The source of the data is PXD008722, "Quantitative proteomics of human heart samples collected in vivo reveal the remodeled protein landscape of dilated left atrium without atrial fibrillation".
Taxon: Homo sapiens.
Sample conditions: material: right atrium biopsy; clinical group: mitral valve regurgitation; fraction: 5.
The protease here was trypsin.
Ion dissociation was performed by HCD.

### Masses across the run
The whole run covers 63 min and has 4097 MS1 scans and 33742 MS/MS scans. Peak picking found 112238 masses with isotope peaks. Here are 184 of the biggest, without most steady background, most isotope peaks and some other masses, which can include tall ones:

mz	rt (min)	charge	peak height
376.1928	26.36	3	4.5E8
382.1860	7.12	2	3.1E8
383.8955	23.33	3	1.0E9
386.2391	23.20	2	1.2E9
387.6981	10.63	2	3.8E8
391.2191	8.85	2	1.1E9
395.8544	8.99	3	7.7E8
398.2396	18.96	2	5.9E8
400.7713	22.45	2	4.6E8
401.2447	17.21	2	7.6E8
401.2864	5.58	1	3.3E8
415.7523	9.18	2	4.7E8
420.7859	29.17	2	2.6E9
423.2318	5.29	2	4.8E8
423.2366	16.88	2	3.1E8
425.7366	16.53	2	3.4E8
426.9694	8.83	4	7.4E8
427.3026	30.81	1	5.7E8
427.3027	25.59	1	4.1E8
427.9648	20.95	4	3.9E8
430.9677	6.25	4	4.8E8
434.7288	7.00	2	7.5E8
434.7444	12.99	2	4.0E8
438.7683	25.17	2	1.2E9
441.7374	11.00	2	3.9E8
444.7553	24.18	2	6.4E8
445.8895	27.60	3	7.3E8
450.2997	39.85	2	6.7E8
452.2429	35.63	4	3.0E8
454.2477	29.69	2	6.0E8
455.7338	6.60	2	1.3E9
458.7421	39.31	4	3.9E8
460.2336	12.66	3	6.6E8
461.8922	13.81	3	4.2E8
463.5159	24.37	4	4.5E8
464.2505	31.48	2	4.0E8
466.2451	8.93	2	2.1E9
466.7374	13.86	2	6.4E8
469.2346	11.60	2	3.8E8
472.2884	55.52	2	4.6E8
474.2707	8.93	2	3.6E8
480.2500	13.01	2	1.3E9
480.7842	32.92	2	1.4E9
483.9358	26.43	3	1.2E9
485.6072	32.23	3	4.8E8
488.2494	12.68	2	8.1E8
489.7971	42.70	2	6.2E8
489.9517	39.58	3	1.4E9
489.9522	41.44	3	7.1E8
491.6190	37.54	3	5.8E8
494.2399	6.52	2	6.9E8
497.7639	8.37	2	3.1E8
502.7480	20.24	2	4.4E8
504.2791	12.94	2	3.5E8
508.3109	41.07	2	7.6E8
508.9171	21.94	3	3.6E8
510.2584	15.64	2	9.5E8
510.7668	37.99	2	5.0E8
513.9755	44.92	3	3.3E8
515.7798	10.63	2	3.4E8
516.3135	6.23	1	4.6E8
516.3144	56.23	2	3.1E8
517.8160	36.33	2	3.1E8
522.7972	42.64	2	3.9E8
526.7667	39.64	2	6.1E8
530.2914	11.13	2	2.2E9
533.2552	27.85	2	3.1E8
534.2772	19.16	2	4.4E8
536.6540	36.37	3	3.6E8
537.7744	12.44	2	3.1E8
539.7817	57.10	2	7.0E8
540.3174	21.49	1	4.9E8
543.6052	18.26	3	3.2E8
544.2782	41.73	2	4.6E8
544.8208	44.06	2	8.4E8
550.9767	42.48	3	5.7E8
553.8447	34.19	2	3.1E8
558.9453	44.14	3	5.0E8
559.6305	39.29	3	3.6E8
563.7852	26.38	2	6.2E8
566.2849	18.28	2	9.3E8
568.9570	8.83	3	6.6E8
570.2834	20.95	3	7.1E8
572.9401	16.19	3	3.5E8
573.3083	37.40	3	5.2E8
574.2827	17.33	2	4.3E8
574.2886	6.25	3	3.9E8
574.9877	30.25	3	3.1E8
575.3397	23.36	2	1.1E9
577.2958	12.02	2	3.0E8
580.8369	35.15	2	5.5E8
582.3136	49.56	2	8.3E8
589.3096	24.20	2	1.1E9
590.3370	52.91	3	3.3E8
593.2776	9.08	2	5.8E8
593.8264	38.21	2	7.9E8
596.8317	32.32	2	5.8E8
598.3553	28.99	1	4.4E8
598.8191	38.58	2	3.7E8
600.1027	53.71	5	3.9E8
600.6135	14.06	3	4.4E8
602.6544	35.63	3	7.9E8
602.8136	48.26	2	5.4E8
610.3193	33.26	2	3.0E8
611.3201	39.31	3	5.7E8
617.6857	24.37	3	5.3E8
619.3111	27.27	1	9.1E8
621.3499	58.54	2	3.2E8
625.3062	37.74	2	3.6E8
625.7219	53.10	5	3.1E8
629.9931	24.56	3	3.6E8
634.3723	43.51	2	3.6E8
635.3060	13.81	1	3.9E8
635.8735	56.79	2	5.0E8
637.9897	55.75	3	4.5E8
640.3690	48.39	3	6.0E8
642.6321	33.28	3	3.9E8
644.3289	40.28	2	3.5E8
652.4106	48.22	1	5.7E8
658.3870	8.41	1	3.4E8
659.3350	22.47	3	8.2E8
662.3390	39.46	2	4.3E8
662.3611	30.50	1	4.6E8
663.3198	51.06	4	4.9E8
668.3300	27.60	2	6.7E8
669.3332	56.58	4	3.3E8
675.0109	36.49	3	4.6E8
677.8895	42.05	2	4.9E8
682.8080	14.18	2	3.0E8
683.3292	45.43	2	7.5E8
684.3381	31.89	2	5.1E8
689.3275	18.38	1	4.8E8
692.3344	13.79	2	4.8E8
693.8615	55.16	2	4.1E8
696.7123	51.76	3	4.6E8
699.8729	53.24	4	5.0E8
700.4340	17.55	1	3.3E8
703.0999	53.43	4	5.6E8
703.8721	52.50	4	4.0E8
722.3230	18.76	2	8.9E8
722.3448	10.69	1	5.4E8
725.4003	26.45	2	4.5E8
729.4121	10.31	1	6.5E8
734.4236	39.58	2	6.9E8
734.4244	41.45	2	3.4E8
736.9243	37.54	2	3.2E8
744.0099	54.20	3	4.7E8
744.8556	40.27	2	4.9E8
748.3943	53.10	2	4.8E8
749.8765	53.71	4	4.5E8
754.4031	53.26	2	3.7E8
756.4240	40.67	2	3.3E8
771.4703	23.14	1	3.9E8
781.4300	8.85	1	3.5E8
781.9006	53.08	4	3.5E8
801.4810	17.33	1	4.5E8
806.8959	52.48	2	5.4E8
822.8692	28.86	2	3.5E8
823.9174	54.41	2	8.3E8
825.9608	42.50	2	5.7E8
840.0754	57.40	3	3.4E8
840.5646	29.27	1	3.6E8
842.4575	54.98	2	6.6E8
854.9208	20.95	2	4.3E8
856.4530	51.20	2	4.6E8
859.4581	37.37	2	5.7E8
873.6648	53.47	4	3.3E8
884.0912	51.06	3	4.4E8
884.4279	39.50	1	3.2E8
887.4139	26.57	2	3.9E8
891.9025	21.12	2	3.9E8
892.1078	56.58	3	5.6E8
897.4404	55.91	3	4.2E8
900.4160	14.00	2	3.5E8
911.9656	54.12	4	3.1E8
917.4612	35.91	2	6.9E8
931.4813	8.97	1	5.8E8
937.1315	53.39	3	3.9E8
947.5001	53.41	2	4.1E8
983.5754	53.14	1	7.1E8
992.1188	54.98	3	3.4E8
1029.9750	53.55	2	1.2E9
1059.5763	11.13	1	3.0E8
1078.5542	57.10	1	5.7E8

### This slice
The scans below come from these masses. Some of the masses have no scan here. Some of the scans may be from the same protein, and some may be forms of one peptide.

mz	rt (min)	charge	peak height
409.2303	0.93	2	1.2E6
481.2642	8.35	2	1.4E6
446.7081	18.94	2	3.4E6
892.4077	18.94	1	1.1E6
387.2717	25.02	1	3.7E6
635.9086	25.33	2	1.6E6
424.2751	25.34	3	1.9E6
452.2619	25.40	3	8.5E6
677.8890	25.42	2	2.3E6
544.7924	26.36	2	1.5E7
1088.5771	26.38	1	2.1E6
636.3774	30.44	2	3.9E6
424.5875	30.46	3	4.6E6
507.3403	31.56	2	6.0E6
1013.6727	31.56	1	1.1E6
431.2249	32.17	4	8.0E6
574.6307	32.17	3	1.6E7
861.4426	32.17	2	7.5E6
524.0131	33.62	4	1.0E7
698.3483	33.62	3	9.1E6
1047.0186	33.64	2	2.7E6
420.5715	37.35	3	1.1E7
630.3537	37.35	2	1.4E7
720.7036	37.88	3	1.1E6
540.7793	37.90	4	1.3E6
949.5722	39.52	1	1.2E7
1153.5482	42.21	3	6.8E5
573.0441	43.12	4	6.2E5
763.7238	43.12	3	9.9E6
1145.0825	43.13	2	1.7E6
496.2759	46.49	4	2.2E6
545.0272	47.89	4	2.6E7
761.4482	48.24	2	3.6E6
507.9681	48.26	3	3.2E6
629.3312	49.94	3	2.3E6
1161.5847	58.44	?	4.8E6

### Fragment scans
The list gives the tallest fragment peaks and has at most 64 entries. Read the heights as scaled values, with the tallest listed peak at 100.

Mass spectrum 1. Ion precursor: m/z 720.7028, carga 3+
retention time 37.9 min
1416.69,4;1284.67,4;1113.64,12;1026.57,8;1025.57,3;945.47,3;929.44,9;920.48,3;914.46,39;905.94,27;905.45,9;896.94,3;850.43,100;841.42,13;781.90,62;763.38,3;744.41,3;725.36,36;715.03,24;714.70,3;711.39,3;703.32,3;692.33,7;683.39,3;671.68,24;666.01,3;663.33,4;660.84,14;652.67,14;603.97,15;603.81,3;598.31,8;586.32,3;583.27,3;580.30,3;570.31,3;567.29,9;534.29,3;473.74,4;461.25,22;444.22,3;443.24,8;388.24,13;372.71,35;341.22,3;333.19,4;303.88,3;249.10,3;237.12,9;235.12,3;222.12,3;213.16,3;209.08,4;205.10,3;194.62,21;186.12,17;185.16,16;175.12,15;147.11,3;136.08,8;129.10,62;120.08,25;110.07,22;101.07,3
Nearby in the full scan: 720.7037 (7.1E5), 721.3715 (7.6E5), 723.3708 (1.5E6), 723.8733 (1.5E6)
Likeliest peptide: FGKQHIENLFSDLQDGRR, 0.99
Annotated peaks:
  101.07 imm. Q
  110.07 imm. H
  120.08 imm. F
  175.12 y1
  186.12 int(GK)
  194.62 y3++
  205.10 b2
  222.12 b4-H2O++
  333.19 b3
  372.71 y6++
  388.24 y3
  443.24 b4-H2O
  444.22 b4-NH3
  461.25 b4
  473.74 y8++
  534.29 b9++
  570.31 a5
  580.30 b5-H2O
  598.31 b5
  603.81 y10++
  652.67 y16+++
  660.84 y11++
  671.68 y17+++
  683.39 a6
  711.39 b6
  714.70 p-H2O+++
  715.03 p-NH3+++
  725.36 y12++
  744.41 y6
  781.90 y13++
  841.42 y7-H2O
  850.43 y14++
  905.45 y15-H2O++
  905.94 y15-NH3++
  914.46 y15++
  929.44 y8-NH3
  1416.69 b12

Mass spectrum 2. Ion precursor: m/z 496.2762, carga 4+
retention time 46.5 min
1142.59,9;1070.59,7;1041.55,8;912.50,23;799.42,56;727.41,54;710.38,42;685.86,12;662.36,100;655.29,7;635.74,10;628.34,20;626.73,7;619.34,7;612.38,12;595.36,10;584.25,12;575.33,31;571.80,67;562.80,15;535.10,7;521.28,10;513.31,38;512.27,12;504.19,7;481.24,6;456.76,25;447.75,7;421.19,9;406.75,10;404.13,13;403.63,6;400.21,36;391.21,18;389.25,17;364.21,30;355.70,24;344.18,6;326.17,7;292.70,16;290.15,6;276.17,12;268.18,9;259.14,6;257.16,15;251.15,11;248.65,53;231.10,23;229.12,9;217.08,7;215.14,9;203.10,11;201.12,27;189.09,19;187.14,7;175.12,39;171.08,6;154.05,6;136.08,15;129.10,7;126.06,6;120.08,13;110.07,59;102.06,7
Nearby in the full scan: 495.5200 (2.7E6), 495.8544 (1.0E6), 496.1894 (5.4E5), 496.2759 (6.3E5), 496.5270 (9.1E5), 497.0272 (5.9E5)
Likeliest peptide: KRLDVDITELHSWITR, 0.99
Annotated peaks:
  102.06 imm. E
  110.07 imm. H
  175.12 y1
  187.14 int(IT-CO)
  201.12 int(LD-CO)
  203.10 int(TE-CO)
  215.14 int(IT)
  229.12 int(LD)
  231.10 int(TE)
  248.65 b4-NH3++
  251.15 int(LH)
  257.16 b4++
  259.14 y2-NH3
  268.18 b2-NH3
  276.17 y2
  326.17 int(ITE-H2O)
  344.18 int(ITE)
  355.70 b6-NH3++
  364.21 b6++
  389.25 y3
  391.21 y6-H2O++
  400.21 y6++
  447.75 y7-H2O++
  456.76 y7++
  481.24 int(TELH)
  512.27 y8-H2O++
  513.31 b4
  521.28 y8++
  562.80 y9-H2O++
  571.80 y9++
  575.33 y4
  595.36 b5-NH3
  612.38 b5
  619.34 y10-H2O++
  628.34 y10++
  662.36 y5
  685.86 y11++
  710.38 b6-NH3
  727.41 b6
  799.42 y6
  912.50 y7
  1041.55 y8
  1070.59 b9
  1142.59 y9

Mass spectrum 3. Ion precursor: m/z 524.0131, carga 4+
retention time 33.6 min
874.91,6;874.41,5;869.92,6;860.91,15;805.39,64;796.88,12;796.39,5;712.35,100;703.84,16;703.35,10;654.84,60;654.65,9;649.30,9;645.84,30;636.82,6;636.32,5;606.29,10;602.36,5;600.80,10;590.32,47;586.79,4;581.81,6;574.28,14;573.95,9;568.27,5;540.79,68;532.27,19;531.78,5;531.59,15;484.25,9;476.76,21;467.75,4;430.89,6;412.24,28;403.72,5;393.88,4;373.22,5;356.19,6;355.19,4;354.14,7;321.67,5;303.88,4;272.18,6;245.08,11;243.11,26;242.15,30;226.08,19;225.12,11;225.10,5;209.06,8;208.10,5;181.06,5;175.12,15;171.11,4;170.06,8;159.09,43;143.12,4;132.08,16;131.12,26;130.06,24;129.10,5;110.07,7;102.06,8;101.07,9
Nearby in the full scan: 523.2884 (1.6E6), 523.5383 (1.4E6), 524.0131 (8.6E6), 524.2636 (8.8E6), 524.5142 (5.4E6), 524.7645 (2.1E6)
Likeliest peptide: IQNQWDEVQEHLQNRR, 0.99
Annotated peaks:
  101.07 imm. Q
  102.06 imm. E
  110.07 imm. H
  159.09 imm. W
  175.12 y1
  225.12 b2-NH3
  242.15 b2
  243.11 int(QN)
  245.08 int(DE)
  356.19 b3
  393.88 y9+++
  403.72 y6-NH3++
  412.24 y6++
  467.75 y7-H2O++
  476.76 y7++
  484.25 b4
  531.78 y8-H2O++
  532.27 y8-NH3++
  540.79 y8++
  581.81 y9-NH3++
  590.32 y9++
  645.84 y10-H2O++
  654.84 y10++
  703.35 y11-H2O++
  703.84 y11-NH3++
  712.35 y11++
  796.39 y12-H2O++
  796.88 y12-NH3++
  805.39 y12++
  860.91 y13-NH3++

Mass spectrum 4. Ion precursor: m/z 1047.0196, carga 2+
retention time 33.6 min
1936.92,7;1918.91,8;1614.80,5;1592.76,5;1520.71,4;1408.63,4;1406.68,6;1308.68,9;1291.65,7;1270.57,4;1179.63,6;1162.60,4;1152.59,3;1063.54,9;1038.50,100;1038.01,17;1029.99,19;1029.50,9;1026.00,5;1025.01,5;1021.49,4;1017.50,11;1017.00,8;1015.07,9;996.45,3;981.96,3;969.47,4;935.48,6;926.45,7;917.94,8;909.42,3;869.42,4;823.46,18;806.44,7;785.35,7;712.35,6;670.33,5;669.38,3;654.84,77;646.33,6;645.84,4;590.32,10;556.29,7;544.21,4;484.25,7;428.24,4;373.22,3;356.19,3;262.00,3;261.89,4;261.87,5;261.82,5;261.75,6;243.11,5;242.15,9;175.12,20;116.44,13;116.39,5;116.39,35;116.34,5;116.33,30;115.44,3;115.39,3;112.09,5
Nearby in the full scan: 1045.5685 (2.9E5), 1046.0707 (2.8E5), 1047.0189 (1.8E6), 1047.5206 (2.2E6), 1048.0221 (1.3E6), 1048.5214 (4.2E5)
Same neutral mass as scan 3, in a different charge state and at about the same time. The peaks in common include that scan's b2, b3, b4, y1, y9++, y10++ and y11++.
Likeliest peptide: IQNQWDEVQEHLQNRR, 0.99
Annotated peaks:
  112.09 imm. R-NH3
  175.12 y1
  242.15 b2
  243.11 int(QN)
  356.19 b3
  428.24 y3-NH3
  484.25 b4
  544.21 int(NQWD)
  556.29 y4-NH3
  590.32 y9++
  645.84 y10-H2O++
  646.33 y10-NH3++
  654.84 y10++
  669.38 y5-NH3
  670.33 b5
  712.35 y11++
  785.35 b6
  806.44 y6-NH3
  823.46 y6
  869.42 y13++
  917.94 y14-NH3++
  926.45 y14++
  935.48 y7-NH3
  981.96 y15-NH3++
  1038.01 p-H2O++
  1038.50 p-NH3++
  1063.54 y8-NH3
  1162.60 y9-NH3
  1179.63 y9
  1270.57 b10
  1291.65 y10-NH3
  1308.68 y10
  1406.68 y11-NH3
  1520.71 b12
  1592.76 y12-NH3
  1918.91 b15

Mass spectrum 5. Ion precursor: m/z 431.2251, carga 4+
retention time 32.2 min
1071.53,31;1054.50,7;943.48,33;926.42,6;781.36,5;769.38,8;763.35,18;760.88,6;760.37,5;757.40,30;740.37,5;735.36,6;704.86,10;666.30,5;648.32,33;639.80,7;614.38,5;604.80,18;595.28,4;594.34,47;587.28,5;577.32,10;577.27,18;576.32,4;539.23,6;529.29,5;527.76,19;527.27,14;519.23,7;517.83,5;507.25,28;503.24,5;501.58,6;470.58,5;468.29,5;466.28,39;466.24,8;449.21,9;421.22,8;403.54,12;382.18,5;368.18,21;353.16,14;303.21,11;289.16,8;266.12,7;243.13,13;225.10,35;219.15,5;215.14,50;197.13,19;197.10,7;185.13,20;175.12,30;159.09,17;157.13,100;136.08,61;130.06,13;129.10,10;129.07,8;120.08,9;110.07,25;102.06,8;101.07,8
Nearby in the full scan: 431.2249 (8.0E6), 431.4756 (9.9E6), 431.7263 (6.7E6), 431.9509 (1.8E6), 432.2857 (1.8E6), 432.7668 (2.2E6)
Likeliest peptide: ALEISHQWYQYKR, 0.99
Annotated peaks:
  101.07 imm. Q
  102.06 imm. E
  110.07 imm. H
  136.08 imm. Y
  157.13 a2
  159.09 imm. W
  175.12 y1
  185.13 b2
  197.10 int(SH-CO)
  215.14 int(LE-CO)
  225.10 int(SH)
  243.13 int(LE)
  266.12 int(HQ)
  289.16 y4-NH3++
  303.21 y2
  353.16 int(SHQ)
  403.54 y8+++
  466.24 int(ISHQ)
  466.28 y3
  527.76 y7-NH3++
  539.23 int(SHQW)
  576.32 y4-H2O
  594.34 y4
  604.80 y8++
  639.80 y9-NH3++
  648.32 y9++
  704.86 y10++
  740.37 y5-NH3
  757.40 y5
  760.37 y11-H2O++
  760.88 y11-H2O++ 13C
  769.38 y11++
  943.48 y6
  1054.50 y7-NH3
  1071.53 y7

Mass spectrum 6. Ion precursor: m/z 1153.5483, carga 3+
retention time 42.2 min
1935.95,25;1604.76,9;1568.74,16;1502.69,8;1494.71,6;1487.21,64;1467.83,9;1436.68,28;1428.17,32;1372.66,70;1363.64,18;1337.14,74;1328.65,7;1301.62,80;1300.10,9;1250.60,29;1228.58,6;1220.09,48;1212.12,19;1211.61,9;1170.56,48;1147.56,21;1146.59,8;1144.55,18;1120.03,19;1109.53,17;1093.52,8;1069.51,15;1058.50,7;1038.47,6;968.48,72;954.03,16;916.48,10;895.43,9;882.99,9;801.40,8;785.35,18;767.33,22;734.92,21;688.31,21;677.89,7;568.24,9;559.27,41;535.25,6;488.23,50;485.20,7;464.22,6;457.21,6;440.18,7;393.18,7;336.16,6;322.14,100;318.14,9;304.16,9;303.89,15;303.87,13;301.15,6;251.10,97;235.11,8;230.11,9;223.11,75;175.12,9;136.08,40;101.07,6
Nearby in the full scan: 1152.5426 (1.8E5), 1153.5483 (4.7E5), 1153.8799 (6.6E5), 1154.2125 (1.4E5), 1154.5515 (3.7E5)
Likeliest peptide: SYAYTQAAYVTTSDPTRSPFPSQHLEAPEDK picked at isotope +1, 0.99
Annotated peaks:
  101.07 imm. Q
  136.08 imm. Y
  223.11 a2
  230.11 int(TQ)
  235.11 int(YA)
  251.10 b2
  301.15 int(TQA)
  318.14 int(AYT-H2O)
  322.14 b3
  336.16 int(AYT)
  393.18 int(YTQ)
  457.21 a4
  464.22 int(AYTQ)
  485.20 b4
  488.23 y4
  559.27 y5
  568.24 b5-H2O
  688.31 y6
  767.33 b7-H2O
  785.35 b7
  801.40 y7
  968.48 y17++
  1069.51 y19++
  1120.03 y20++
  1170.56 y21++
  1220.09 y22++
  1250.60 y11
  1301.62 y23++
  1337.14 y24++
  1372.66 y25++
  1428.17 y26-NH3++
  1436.68 y26++
  1487.21 y27++
  1494.71 y13
  1568.74 y28++
  1935.95 y17

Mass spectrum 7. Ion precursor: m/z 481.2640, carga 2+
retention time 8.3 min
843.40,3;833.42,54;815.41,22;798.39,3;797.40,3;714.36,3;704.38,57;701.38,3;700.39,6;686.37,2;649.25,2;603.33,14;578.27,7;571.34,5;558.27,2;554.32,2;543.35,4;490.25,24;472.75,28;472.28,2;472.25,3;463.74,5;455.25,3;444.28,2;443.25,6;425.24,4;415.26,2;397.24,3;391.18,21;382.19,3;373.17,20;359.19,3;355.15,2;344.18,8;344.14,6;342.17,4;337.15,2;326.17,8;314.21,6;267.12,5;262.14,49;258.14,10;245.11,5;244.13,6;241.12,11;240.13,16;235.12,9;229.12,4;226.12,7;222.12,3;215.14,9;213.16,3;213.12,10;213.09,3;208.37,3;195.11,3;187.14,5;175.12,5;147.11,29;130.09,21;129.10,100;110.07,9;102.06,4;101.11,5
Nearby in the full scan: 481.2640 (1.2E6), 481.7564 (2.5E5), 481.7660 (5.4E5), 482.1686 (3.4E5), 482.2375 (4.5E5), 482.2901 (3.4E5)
Likeliest peptide: KETLVEDK, 0.99
Annotated peaks:
  101.11 a1
  102.06 imm. E
  129.10 y1-H2O
  130.09 y1-NH3
  147.11 y1
  187.14 int(TL-CO)
  213.16 int(LV)
  215.14 int(TL)
  229.12 int(VE)
  240.13 b2-H2O
  241.12 b2-NH3
  244.13 y2-H2O
  245.11 y2-NH3
  258.14 b2
  262.14 y2
  314.21 int(TLV)
  342.17 b3-NH3
  344.14 int(VED)
  344.18 y6-NH3++
  359.19 b3
  373.17 y3-H2O
  391.18 y3
  443.25 int(ETLV)
  444.28 a4
  455.25 b4-NH3
  472.28 b4
  472.75 p-NH3++
  490.25 y4
  543.35 a5
  554.32 b5-NH3
  571.34 b5
  603.33 y5
  686.37 y6-H2O
  700.39 b6
  704.38 y6
  797.40 b7-H2O
  798.39 b7-NH3
  815.41 b7
  833.42 y7

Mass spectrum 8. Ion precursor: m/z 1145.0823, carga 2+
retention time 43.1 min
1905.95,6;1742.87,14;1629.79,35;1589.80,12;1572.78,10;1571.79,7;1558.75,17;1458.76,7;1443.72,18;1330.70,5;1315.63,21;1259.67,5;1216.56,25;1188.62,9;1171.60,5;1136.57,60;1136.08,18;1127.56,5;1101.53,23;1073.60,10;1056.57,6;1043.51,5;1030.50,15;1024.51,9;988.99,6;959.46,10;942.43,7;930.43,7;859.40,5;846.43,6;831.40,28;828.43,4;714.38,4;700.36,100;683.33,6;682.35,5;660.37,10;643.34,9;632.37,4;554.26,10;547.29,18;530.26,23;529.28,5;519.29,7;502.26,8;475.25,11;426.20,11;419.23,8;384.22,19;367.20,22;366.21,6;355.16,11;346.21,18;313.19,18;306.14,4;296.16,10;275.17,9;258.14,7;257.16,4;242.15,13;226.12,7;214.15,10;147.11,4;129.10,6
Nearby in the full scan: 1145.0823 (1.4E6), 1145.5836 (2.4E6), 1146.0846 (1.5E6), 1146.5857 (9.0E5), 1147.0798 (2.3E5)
Likeliest peptide: QLAAYIADKVDAAQMPQEAQK, 0.99
Annotated peaks:
  129.10 y1-H2O
  147.11 y1
  214.15 a2
  226.12 int(PQ)
  242.15 b2
  257.16 y2-H2O
  258.14 y2-NH3
  275.17 y2
  296.16 b3-NH3
  306.14 int(AAY)
  313.19 b3
  346.21 y3
  355.16 int(PQE)
  366.21 b4-H2O
  367.20 b4-NH3
  384.22 b4
  419.23 int(LAAY)
  426.20 int(PQEA)
  475.25 y4
  519.29 a5
  529.28 b5-H2O
  530.26 b5-NH3
  547.29 b5
  554.26 int(PQEAQ)
  632.37 a6
  643.34 b6-NH3
  660.37 b6
  682.35 y6-H2O
  683.33 y6-NH3
  700.36 y6
  714.38 b7-NH3
  828.43 b8-H2O
  831.40 y7
  846.43 b8
  942.43 y8-NH3
  959.46 y8
  988.99 y18++
  1024.51 y19++
  1030.50 y9
  1056.57 b10-NH3
  1073.60 b10
  1101.53 y10
  1136.08 p-H2O++
  1136.57 p-NH3++
  1171.60 b11-NH3
  1188.62 b11
  1216.56 y11
  1259.67 b12
  1315.63 y12
  1330.70 b13
  1443.72 y13
  1458.76 b14
  1558.75 y14
  1571.79 b15-H2O
  1572.78 b15-NH3
  1589.80 b15
  1629.79 y15
  1742.87 y16
  1905.95 y17

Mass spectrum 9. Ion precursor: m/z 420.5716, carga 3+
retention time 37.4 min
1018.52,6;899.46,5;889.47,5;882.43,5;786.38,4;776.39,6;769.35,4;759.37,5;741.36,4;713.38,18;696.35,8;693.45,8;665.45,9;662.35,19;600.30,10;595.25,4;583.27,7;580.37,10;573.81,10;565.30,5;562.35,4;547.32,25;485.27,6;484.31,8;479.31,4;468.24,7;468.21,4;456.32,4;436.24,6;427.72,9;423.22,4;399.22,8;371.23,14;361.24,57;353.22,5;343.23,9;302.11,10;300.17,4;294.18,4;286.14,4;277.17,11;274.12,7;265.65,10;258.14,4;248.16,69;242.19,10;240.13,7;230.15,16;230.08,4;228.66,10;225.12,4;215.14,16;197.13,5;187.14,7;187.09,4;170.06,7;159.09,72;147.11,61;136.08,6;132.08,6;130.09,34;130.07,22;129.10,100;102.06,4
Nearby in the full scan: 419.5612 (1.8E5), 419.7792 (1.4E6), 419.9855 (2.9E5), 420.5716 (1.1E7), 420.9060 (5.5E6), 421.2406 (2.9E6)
Likeliest peptide: LKELNDWLTK, 0.99
Annotated peaks:
  102.06 imm. E
  129.10 y1-H2O
  130.09 y1-NH3
  147.11 y1
  159.09 imm. W
  187.14 int(LT-CO)
  197.13 int(LT-H2O)
  215.14 int(LT)
  230.08 int(ND)
  230.15 y2-H2O
  240.13 int(KE-H2O)
  242.19 b2
  248.16 y2
  258.14 int(KE)
  265.65 y4-NH3++
  274.12 int(DW-CO)
  300.17 int(WL)
  302.11 int(DW)
  343.23 a3
  353.22 b3-H2O
  361.24 y3
  371.23 b3
  436.24 y7-H2O++
  456.32 a4
  484.31 b4
  485.27 int(KELN)
  547.32 y4
  565.30 y9-NH3++
  573.81 y9++
  662.35 y5
  696.35 b6-NH3
  713.38 b6
  759.37 y6-NH3
  776.39 y6
  882.43 b7-NH3
  889.47 y7
  899.46 b7
  1018.52 y8

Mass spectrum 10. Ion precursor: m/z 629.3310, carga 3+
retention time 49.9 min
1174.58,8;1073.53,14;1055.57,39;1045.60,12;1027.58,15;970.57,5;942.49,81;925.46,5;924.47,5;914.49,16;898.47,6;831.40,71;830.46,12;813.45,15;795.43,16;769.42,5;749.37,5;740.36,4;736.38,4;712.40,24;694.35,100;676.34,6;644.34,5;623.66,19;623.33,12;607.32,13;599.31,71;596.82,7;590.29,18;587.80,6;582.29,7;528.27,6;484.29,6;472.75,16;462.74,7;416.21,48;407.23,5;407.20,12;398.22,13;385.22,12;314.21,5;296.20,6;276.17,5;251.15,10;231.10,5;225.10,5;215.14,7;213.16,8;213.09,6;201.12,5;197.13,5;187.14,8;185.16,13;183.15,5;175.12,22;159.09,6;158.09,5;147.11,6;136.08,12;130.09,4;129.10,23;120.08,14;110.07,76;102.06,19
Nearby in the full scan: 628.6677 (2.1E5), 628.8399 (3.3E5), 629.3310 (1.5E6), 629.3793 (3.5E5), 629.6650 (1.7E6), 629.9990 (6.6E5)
Likeliest peptide: RLDVDITELHSW(+31.99)ITR, 0.90
Annotated peaks:
  102.06 imm. E
  110.07 imm. H
  158.09 y1-NH3
  159.09 imm. W
  175.12 y1
  187.14 int(IT-CO)
  197.13 int(IT-H2O)
  213.09 int(TE-H2O)
  215.14 int(IT)
  225.10 int(HS)
  231.10 int(TE)
  251.15 int(LH)
  276.17 y2
  385.22 b3
  398.22 b7-H2O++
  407.20 y6-H2O++
  407.23 b7++
  416.21 y6++
  462.74 b8-H2O++
  472.75 y7++
  484.29 b4
  528.27 y8-H2O++
  582.29 b5-NH3
  587.80 y9++
  590.29 y4-NH3
  596.82 b10++
  599.31 b5
  607.32 y4
  623.33 p-H2O+++
  623.66 p-NH3+++
  644.34 y10++
  676.34 y5-H2O
  694.35 y5
  712.40 b6
  740.36 b12-H2O++
  749.37 b12++
  795.43 b7-H2O
  813.45 b7
  831.40 y6
  914.49 a8
  924.47 b8-H2O
  925.46 b8-NH3
  942.49 b8
  1027.58 a9
  1055.57 b9
  1073.53 y8
  1174.58 y9

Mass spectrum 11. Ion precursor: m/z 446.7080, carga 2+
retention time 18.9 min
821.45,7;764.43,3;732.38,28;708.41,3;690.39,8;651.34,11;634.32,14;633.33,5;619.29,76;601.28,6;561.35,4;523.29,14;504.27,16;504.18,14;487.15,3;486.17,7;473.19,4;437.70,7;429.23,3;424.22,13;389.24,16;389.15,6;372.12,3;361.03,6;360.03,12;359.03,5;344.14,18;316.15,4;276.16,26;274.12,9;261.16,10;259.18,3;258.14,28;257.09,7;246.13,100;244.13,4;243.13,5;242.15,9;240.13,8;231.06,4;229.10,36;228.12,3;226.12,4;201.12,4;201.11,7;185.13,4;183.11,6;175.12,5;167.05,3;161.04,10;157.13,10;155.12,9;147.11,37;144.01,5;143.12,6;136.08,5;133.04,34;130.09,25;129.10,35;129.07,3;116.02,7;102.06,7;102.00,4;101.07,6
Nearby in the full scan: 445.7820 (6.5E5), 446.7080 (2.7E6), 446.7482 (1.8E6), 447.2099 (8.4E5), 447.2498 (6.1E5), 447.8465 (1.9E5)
Likeliest peptide: C(+57.02)LDDIEK, 0.99
Annotated peaks:
  102.06 imm. E
  129.10 y1-H2O
  130.09 y1-NH3
  133.04 a1
  147.11 y1
  231.06 int(DD)
  243.13 int(IE)
  246.13 a2
  258.14 y2-H2O
  274.12 b2
  276.16 y2
  344.14 int(LDD)
  389.15 b3
  389.24 y3
  437.70 p-H2O++
  473.19 int(DDIE)
  486.17 b4-H2O
  504.18 b4
  504.27 y4
  601.28 y5-H2O
  619.29 y5
  732.38 y6
Apparently also in the isolation window: AGLQVYNK (2+, m/z 446.75): b2 129.07, b3 242.15, y2 261.16, y3 424.22, y4 523.29, y5 651.34, y6 764.43, y7 821.45

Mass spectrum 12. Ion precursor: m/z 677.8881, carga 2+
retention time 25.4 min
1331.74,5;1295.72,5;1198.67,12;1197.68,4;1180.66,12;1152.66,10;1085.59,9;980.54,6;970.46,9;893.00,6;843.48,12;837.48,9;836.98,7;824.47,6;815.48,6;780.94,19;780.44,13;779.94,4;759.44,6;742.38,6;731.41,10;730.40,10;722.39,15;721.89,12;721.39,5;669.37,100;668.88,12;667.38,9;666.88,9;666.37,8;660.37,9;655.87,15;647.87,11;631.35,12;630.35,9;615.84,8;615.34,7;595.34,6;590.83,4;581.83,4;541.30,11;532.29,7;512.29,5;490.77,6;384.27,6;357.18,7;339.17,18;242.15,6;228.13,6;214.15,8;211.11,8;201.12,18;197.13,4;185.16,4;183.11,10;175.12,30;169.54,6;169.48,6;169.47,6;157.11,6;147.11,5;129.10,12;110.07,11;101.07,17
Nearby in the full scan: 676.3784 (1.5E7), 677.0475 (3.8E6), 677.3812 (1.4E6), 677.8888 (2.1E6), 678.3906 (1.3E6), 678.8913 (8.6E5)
Likeliest peptide: RLNFAQIHTVR, 0.99
Annotated peaks:
  101.07 imm. Q
  110.07 imm. H
  157.11 y1-H2O
  175.12 y1
  490.77 b8++
  512.29 y4
  532.29 b9-H2O++
  541.30 b9++
  581.83 b10-H2O++
  590.83 b10++
  668.88 p-H2O++
  669.37 p-NH3++
  730.40 b6
  815.48 a7
  824.47 y7
  843.48 b7
  980.54 b8
  1085.59 y9
  1152.66 a10
  1180.66 b10
  1198.67 y10

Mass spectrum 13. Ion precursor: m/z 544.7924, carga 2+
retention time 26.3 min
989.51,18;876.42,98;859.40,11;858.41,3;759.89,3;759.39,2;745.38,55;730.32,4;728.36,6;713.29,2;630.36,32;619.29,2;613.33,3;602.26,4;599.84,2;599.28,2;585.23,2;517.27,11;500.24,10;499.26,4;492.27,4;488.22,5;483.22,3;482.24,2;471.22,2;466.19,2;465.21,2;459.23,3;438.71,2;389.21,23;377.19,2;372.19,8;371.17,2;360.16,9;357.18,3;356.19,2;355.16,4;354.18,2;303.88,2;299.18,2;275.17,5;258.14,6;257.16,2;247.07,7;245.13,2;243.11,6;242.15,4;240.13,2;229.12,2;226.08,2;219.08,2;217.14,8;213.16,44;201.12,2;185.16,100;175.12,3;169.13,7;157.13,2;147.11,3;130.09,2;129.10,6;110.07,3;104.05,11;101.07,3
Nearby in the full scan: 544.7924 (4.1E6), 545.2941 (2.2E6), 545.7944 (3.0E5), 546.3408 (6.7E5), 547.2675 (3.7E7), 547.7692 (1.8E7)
Likeliest peptide: VLMDLQNQK, 0.99
Annotated peaks:
  101.07 imm. Q
  104.05 imm. M
  129.10 y1-H2O
  130.09 y1-NH3
  147.11 y1
  185.16 a2
  201.12 int(DL-CO)
  213.16 b2
  217.14 int(LM-CO)
  219.08 int(MD-CO)
  229.12 int(DL)
  242.15 int(LQ)
  243.11 int(QN)
  245.13 int(LM)
  247.07 int(MD)
  257.16 y2-H2O
  258.14 y2-NH3
  275.17 y2
  356.19 int(LQN)
  357.18 int(DLQ)
  360.16 int(LMD)
  371.17 int(QNQ)
  372.19 y3-NH3
  389.21 y3
  438.71 y7++
  459.23 b4
  471.22 int(DLQN)
  488.22 int(MDLQ)
  499.26 y4-H2O
  500.24 y4-NH3
  517.27 y4
  613.33 y5-NH3
  630.36 y5
  728.36 y6-NH3
  745.38 y6
  858.41 y7-H2O
  859.40 y7-NH3
  876.42 y7
  989.51 y8

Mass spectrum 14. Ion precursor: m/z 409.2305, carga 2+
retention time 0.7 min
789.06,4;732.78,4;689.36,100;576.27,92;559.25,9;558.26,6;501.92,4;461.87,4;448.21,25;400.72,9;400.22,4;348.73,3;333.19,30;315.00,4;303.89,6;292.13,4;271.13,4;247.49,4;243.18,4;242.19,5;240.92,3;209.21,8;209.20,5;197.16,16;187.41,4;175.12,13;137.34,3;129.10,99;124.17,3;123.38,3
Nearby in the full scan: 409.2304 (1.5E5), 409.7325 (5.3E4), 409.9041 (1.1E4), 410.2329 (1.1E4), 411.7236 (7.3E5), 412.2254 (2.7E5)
Likeliest peptide: KLQDASR, 0.99
Annotated peaks:
  175.12 y1
  242.19 b2
  333.19 y3
  400.22 p-H2O++
  400.72 p-NH3++
  448.21 y4
  558.26 y5-H2O
  559.25 y5-NH3
  576.27 y5
  689.36 y6

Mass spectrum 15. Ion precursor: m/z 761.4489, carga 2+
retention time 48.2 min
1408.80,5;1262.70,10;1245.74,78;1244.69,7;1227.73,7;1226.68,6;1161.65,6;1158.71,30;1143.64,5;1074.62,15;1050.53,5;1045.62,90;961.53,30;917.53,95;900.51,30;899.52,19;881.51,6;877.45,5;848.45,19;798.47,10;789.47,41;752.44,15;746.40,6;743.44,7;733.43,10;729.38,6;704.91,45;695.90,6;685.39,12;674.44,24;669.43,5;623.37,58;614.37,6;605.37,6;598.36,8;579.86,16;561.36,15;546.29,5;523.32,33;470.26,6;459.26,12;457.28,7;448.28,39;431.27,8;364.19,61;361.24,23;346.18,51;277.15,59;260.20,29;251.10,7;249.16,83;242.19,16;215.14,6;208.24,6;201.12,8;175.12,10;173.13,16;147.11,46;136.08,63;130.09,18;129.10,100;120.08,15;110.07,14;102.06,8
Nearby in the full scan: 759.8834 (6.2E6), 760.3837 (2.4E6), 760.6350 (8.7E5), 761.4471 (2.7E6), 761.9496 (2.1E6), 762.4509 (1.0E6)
Likeliest peptide: LYSLKQDLLSTLK, 0.99
Annotated peaks:
  129.10 y1-H2O
  130.09 y1-NH3
  136.08 imm. Y
  147.11 y1
  173.13 int(SL-CO)
  201.12 int(SL)
  215.14 int(TL)
  242.19 y2-H2O
  249.16 a2
  251.10 int(YS)
  260.20 y2
  277.15 b2
  346.18 b3-H2O
  361.24 y3
  364.19 b3
  448.28 y4
  457.28 int(SLKQ)
  470.26 int(QDLL)
  523.32 y9++
  561.36 y5
  579.86 y10++
  605.37 b5
  614.37 y11-H2O++
  623.37 y11++
  674.44 y6
  695.90 y12-H2O++
  704.91 y12++
  733.43 b6
  752.44 p-H2O++
  789.47 y7
  848.45 b7
  899.52 y8-H2O
  900.51 y8-NH3
  917.53 y8
  961.53 b8
  1045.62 y9
  1074.62 b9
  1143.64 b10-H2O
  1158.71 y10
  1161.65 b10
  1227.73 y11-H2O
  1244.69 b11-H2O
  1245.74 y11
  1262.70 b11
  1408.80 y12

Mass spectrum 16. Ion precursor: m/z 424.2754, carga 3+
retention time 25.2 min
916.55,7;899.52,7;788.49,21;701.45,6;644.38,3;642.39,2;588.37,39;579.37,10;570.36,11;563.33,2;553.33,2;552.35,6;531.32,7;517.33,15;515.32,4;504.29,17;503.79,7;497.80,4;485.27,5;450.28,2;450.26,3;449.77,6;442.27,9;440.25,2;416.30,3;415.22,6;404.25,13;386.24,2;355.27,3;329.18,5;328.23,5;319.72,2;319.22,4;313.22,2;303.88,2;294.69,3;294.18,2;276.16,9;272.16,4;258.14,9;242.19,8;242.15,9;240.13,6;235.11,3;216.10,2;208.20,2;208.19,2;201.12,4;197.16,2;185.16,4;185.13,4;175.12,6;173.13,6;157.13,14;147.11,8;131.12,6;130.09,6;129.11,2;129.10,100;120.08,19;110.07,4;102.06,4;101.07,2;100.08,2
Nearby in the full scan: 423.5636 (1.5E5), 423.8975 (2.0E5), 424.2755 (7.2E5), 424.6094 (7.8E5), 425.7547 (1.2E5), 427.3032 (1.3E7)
Likeliest peptide: LKIQSIALKEK, 0.99
Annotated peaks:
  101.07 imm. Q
  102.06 imm. E
  129.10 y1-H2O
  130.09 y1-NH3
  147.11 y1
  157.13 int(IA-CO)
  173.13 int(SI-CO)
  185.13 int(IA)
  201.12 int(SI)
  216.10 int(QS)
  242.15 int(IQ)
  242.19 b2
  258.14 y2-H2O
  272.16 int(SIA)
  276.16 y2
  294.69 y5++
  313.22 int(ALK)
  329.18 int(IQS)
  355.27 b3
  386.24 y3-H2O
  404.25 y3
  442.27 int(IQSI)
  449.77 y8-H2O++
  450.26 y8-NH3++
  515.32 y9++
  517.33 y4
  552.35 b5-H2O
  553.33 b5-NH3
  570.36 b5
  579.37 y10++
  588.37 y5
  701.45 y6
  788.49 y7
  899.52 y8-NH3
  916.55 y8

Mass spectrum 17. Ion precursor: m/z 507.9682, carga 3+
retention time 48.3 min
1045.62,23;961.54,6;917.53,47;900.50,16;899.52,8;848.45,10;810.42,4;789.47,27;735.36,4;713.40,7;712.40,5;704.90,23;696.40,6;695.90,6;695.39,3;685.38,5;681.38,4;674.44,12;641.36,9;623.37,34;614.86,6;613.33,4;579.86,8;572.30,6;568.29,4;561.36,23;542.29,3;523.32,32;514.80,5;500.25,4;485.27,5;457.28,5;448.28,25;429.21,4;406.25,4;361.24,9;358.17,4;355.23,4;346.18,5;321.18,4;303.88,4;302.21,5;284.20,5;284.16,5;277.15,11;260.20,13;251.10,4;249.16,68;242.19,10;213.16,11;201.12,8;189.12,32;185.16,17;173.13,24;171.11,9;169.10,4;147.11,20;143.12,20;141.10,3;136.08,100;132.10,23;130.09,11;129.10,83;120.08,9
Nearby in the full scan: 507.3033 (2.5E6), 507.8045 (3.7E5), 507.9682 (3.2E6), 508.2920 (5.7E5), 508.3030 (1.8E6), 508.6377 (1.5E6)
Same neutral mass as scan 15, at another charge and at about the same time. Shared peaks include that scan's y6, y7, y8, y9, y9++, y10++, y11++ and y12++.
Likeliest peptide: LYSLKQDLLSTLK, 0.99
Annotated peaks:
  129.10 y1-H2O
  130.09 y1-NH3
  136.08 imm. Y
  147.11 y1
  173.13 int(SL-CO)
  201.12 int(SL)
  242.19 y2-H2O
  249.16 a2
  251.10 int(YS)
  260.20 y2
  277.15 b2
  346.18 b3-H2O
  361.24 y3
  448.28 y4
  457.28 int(SLKQ)
  485.27 int(LKQD)
  514.80 y9-NH3++
  523.32 y9++
  561.36 y5
  579.86 y10++
  614.86 y11-NH3++
  623.37 y11++
  674.44 y6
  695.90 y12-H2O++
  696.40 y12-H2O++ 13C
  704.90 y12++
  789.47 y7
  848.45 b7
  899.52 y8-H2O
  900.50 y8-NH3
  917.53 y8
  961.54 b8
  1045.62 y9

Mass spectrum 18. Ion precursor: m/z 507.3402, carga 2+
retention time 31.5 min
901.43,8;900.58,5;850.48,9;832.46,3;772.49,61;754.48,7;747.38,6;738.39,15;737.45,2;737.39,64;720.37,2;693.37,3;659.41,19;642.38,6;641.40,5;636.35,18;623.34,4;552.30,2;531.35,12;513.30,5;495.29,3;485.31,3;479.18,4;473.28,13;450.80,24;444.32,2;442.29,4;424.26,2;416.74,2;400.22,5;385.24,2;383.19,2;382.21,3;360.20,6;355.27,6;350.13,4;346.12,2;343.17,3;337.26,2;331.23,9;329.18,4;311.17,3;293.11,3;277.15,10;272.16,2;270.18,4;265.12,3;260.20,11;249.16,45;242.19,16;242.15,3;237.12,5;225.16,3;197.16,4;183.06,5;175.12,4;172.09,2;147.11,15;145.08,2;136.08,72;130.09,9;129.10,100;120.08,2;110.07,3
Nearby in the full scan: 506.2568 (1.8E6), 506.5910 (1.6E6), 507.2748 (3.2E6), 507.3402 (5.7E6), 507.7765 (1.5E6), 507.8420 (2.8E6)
Relative to scan 16, the neutral mass is about 257.14 Da lighter. The peaks in common include scan 16's b2, b3 and y1. Moved by the same mass: scan 16's y4 to 260.20 (y2 here), y5 to 331.23 (y3 here), y6 to 444.32 (y4 here), y7 to 531.35 (y5 here), y8 to 659.41 (y6 here).
Likeliest peptide: LKIQSIALK, 0.99
Annotated peaks:
  129.10 y1-H2O
  130.09 y1-NH3
  147.11 y1
  225.16 b2-NH3
  242.19 b2
  260.20 y2
  272.16 int(SIA)
  311.17 int(IQS-H2O)
  329.18 int(IQS)
  331.23 y3
  337.26 b3-H2O
  355.27 b3
  385.24 int(SIAL)
  400.22 int(QSIA)
  442.29 y8-NH3++
  444.32 y4
  450.80 y8++
  531.35 y5
  641.40 y6-H2O
  642.38 y6-NH3
  659.41 y6
  737.45 b7-NH3
  754.48 b7
  772.49 y7
  900.58 y8
Apparently also in the isolation window: YLTYLNAR (2+, m/z 507.27): y1 175.12, b2 277.15, y3 360.20, y4 473.28, y5 636.35, y6 737.39, y7 850.48

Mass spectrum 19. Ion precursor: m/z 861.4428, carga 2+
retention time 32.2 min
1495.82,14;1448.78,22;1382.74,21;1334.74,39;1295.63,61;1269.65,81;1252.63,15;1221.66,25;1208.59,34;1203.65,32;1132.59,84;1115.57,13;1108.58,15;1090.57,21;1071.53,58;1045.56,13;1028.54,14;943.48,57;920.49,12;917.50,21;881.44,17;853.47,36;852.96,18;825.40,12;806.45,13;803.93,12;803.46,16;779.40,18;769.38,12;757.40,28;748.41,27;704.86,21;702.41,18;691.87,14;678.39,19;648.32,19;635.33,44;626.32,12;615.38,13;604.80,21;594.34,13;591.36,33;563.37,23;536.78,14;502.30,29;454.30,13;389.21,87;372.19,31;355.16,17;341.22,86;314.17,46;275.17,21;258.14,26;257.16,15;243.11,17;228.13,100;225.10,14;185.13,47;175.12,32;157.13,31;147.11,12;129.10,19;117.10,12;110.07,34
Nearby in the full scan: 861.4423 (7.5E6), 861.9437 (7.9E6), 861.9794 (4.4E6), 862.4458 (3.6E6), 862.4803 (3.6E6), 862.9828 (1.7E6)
The same neutral mass as scan 5, in a different charge state and at about the same time. The peaks in common include that scan's y4, y5, y6, y7, y8++, y9++, y10++ and y11++.
Likeliest peptide: ALEISHQWYQYKR, 0.99
Annotated peaks:
  110.07 imm. H
  157.13 a2
  175.12 y1
  185.13 b2
  314.17 b3
  594.34 y4
  604.80 y8++
  648.32 y9++
  704.86 y10++
  757.40 y5
  769.38 y11++
  779.40 b7
  943.48 y6
  1071.53 y7
  1208.59 y8
  1295.63 y9

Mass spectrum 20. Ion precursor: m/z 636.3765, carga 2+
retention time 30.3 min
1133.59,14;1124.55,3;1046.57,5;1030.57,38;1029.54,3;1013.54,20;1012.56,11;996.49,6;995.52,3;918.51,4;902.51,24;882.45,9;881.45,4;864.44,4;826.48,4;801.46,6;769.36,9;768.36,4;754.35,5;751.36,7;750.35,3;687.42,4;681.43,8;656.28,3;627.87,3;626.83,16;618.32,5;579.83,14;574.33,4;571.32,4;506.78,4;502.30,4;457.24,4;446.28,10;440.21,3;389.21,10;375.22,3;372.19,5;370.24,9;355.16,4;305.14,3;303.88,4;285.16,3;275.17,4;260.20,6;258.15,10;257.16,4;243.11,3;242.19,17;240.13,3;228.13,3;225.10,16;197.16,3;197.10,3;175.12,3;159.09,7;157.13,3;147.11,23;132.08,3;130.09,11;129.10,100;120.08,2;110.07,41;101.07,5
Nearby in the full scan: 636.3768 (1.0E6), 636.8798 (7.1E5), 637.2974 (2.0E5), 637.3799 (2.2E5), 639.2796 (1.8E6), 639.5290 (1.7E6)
Likeliest peptide: LKQTNLQWIK, 0.99
Annotated peaks:
  101.07 imm. Q
  129.10 y1-H2O
  130.09 y1-NH3
  147.11 y1
  159.09 imm. W
  242.19 b2
  260.20 y2
  370.24 b3
  446.28 y3
  457.24 int(QTNL)
  506.78 b8++
  571.32 y9-NH3++
  574.33 y4
  579.83 y9++
  627.87 p-NH3++
  687.42 y5
  801.46 y6
  826.48 b7
  902.51 y7
  1012.56 b8
  1013.54 y8-NH3
  1030.57 y8

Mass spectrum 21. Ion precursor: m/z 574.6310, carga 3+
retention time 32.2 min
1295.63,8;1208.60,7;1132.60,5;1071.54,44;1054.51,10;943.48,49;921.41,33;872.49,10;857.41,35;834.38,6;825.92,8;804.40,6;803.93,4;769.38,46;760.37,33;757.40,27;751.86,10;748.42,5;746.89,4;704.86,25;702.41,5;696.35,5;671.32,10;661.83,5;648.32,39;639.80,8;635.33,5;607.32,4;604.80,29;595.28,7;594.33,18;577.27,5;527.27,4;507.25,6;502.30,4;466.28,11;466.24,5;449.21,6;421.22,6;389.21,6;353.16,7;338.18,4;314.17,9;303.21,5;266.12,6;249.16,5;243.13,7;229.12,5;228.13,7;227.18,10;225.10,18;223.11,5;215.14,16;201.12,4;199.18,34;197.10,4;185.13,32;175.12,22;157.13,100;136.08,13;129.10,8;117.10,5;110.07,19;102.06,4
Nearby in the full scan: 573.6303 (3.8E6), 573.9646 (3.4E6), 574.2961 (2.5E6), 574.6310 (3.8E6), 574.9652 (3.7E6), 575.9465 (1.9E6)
The same neutral mass as scan 19, in a different charge state and at about the same time. Shared peaks include that scan's y6, y7, y8, y8++, y9, y9++, y10++ and y11++.
Likeliest peptide: ALEISHQWYQYKR, 0.99
Annotated peaks:
  102.06 imm. E
  110.07 imm. H
  136.08 imm. Y
  157.13 a2
  175.12 y1
  185.13 b2
  197.10 int(SH-CO)
  201.12 int(IS)
  215.14 int(LE-CO)
  225.10 int(SH)
  243.13 int(LE)
  266.12 int(HQ)
  303.21 y2
  314.17 b3
  338.18 int(ISH)
  353.16 int(SHQ)
  466.24 int(ISHQ)
  466.28 y3
  594.33 y4
  604.80 y8++
  639.80 y9-NH3++
  648.32 y9++
  696.35 y10-NH3++
  704.86 y10++
  757.40 y5
  760.37 y11-H2O++
  769.38 y11++
  825.92 y12++
  943.48 y6
  1054.51 y7-NH3
  1071.54 y7
  1208.60 y8
  1295.63 y9

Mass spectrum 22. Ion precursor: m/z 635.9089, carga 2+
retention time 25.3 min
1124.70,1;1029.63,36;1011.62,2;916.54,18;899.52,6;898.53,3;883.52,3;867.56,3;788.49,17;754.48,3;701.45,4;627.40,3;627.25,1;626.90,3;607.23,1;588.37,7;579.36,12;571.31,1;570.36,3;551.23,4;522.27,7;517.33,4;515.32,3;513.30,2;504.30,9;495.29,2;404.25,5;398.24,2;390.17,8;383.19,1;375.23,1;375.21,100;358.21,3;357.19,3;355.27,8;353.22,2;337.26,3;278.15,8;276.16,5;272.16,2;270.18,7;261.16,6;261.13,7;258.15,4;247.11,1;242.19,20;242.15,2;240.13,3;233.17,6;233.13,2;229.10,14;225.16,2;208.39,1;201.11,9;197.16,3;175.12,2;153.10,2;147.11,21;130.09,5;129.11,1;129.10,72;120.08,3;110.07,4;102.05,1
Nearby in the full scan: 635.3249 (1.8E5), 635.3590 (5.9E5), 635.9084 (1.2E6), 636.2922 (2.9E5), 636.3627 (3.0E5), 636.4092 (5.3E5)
The same neutral mass as scan 16, in a different charge state and at about the same time. Recurring here: that scan's y3, y4, y5, y6, y7, y8, y9++ and y10++.
Likeliest peptide: LKIQSIALKEK, 0.99
Annotated peaks:
  102.05 imm. E
  129.10 y1-H2O
  130.09 y1-NH3
  147.11 y1
  225.16 b2-NH3
  242.19 b2
  258.15 y2-H2O
  272.16 int(SIA)
  276.16 y2
  337.26 b3-H2O
  355.27 b3
  404.25 y3
  515.32 y9++
  517.33 y4
  570.36 b5
  579.36 y10++
  588.37 y5
  626.90 p-H2O++
  627.40 p-NH3++
  701.45 y6
  754.48 b7
  788.49 y7
  867.56 b8
  898.53 y8-H2O
  899.52 y8-NH3
  916.54 y8
  1011.62 y9-H2O
  1029.63 y9
  1124.70 b10

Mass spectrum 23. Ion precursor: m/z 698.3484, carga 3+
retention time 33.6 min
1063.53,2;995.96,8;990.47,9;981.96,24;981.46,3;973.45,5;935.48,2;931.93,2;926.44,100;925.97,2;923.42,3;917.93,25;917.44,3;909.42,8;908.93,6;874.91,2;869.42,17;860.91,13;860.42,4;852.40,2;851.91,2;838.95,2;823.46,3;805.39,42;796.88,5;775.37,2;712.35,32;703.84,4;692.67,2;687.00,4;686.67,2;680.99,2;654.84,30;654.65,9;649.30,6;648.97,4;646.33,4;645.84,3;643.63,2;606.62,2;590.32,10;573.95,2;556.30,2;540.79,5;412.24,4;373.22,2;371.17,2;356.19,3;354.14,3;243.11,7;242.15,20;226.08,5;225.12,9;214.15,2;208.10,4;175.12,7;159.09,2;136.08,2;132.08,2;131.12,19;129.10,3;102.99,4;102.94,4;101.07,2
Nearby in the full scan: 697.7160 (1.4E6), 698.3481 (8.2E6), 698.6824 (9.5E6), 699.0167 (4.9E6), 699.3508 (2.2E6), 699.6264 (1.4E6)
The same neutral mass as scan 3, at another charge and at about the same time. Recurring here: scan 3's b3, y1, y6++, y8++, y9++, y10++, y11++ and y12++.
Likeliest peptide: IQNQWDEVQEHLQNRR, 0.99
Annotated peaks:
  101.07 imm. Q
  159.09 imm. W
  175.12 y1
  214.15 a2
  225.12 b2-NH3
  242.15 b2
  243.11 int(QN)
  356.19 b3
  371.17 int(QNQ)
  412.24 y6++
  540.79 y8++
  556.30 y4-NH3
  590.32 y9++
  645.84 y10-H2O++
  646.33 y10-NH3++
  654.84 y10++
  692.67 p-NH3+++
  703.84 y11-NH3++
  712.35 y11++
  796.88 y12-NH3++
  805.39 y12++
  823.46 y6
  860.42 y13-H2O++
  860.91 y13-NH3++
  869.42 y13++
  917.44 y14-H2O++
  917.93 y14-NH3++
  926.44 y14++
  935.48 y7-NH3
  981.46 y15-H2O++
  981.96 y15-NH3++
  990.47 y15++
  1063.53 y8-NH3

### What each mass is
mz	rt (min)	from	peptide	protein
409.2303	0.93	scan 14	KLQDASR	DMD
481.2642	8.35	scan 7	KETLVEDK	DMD
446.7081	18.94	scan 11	C(+57.02)LDDIEK	DMD
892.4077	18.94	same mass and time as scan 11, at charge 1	C(+57.02)LDDIEK	DMD
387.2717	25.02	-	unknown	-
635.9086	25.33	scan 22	LKIQSIALKEK	DMD
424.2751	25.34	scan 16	LKIQSIALKEK	DMD
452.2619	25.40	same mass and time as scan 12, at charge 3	RLNFAQIHTVR	DMD
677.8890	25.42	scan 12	RLNFAQIHTVR	DMD
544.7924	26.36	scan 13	VLMDLQNQK	DMD
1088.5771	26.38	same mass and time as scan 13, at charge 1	VLMDLQNQK	DMD
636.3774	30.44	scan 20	LKQTNLQWIK	DMD
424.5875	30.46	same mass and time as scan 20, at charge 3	LKQTNLQWIK	DMD
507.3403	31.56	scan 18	LKIQSIALK	DMD
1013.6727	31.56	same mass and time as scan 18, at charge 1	LKIQSIALK	DMD
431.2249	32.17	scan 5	ALEISHQWYQYKR	DMD
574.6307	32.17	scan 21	ALEISHQWYQYKR	DMD
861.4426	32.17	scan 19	ALEISHQWYQYKR	DMD
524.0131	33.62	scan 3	IQNQWDEVQEHLQNRR	DMD
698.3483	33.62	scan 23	IQNQWDEVQEHLQNRR	DMD
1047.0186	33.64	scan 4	IQNQWDEVQEHLQNRR	DMD
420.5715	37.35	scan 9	LKELNDWLTK	DMD
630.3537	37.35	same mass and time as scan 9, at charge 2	LKELNDWLTK	DMD
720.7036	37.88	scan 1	FGKQHIENLFSDLQDGRR	DMD
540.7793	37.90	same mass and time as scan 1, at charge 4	FGKQHIENLFSDLQDGRR	DMD
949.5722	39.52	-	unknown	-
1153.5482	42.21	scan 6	SYAYTQAAYVTTSDPTRSPFPSQHLEAPEDK picked at isotope +1	DMD
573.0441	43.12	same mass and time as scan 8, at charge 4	QLAAYIADKVDAAQMPQEAQK	DMD
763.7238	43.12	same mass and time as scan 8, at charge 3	QLAAYIADKVDAAQMPQEAQK	DMD
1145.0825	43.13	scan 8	QLAAYIADKVDAAQMPQEAQK	DMD
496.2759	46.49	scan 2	KRLDVDITELHSWITR	DMD
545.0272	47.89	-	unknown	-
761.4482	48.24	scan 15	LYSLKQDLLSTLK	DMD
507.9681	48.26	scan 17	LYSLKQDLLSTLK	DMD
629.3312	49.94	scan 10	RLDVDITELHSW(+31.99)ITR	DMD
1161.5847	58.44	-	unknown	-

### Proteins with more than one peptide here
- Scans 1, 2, 3, 4, 5, 6, 7, 8, 9, 10, 11, 12, 13, 14, 15, 16, 17, 18, 19, 20, 21, 22 and 23: 17 peptides of Dystrophin (DMD, P11532). These scans cover residues 32-49, 298-328, 448-466, 620-632, 722-737, 776-782, 890-900, 1392-1412, 1645-1652, 1872-1884, 1892-1898, 1968-1978, 2295-2304 and 2557-2572 of its 3685 residues.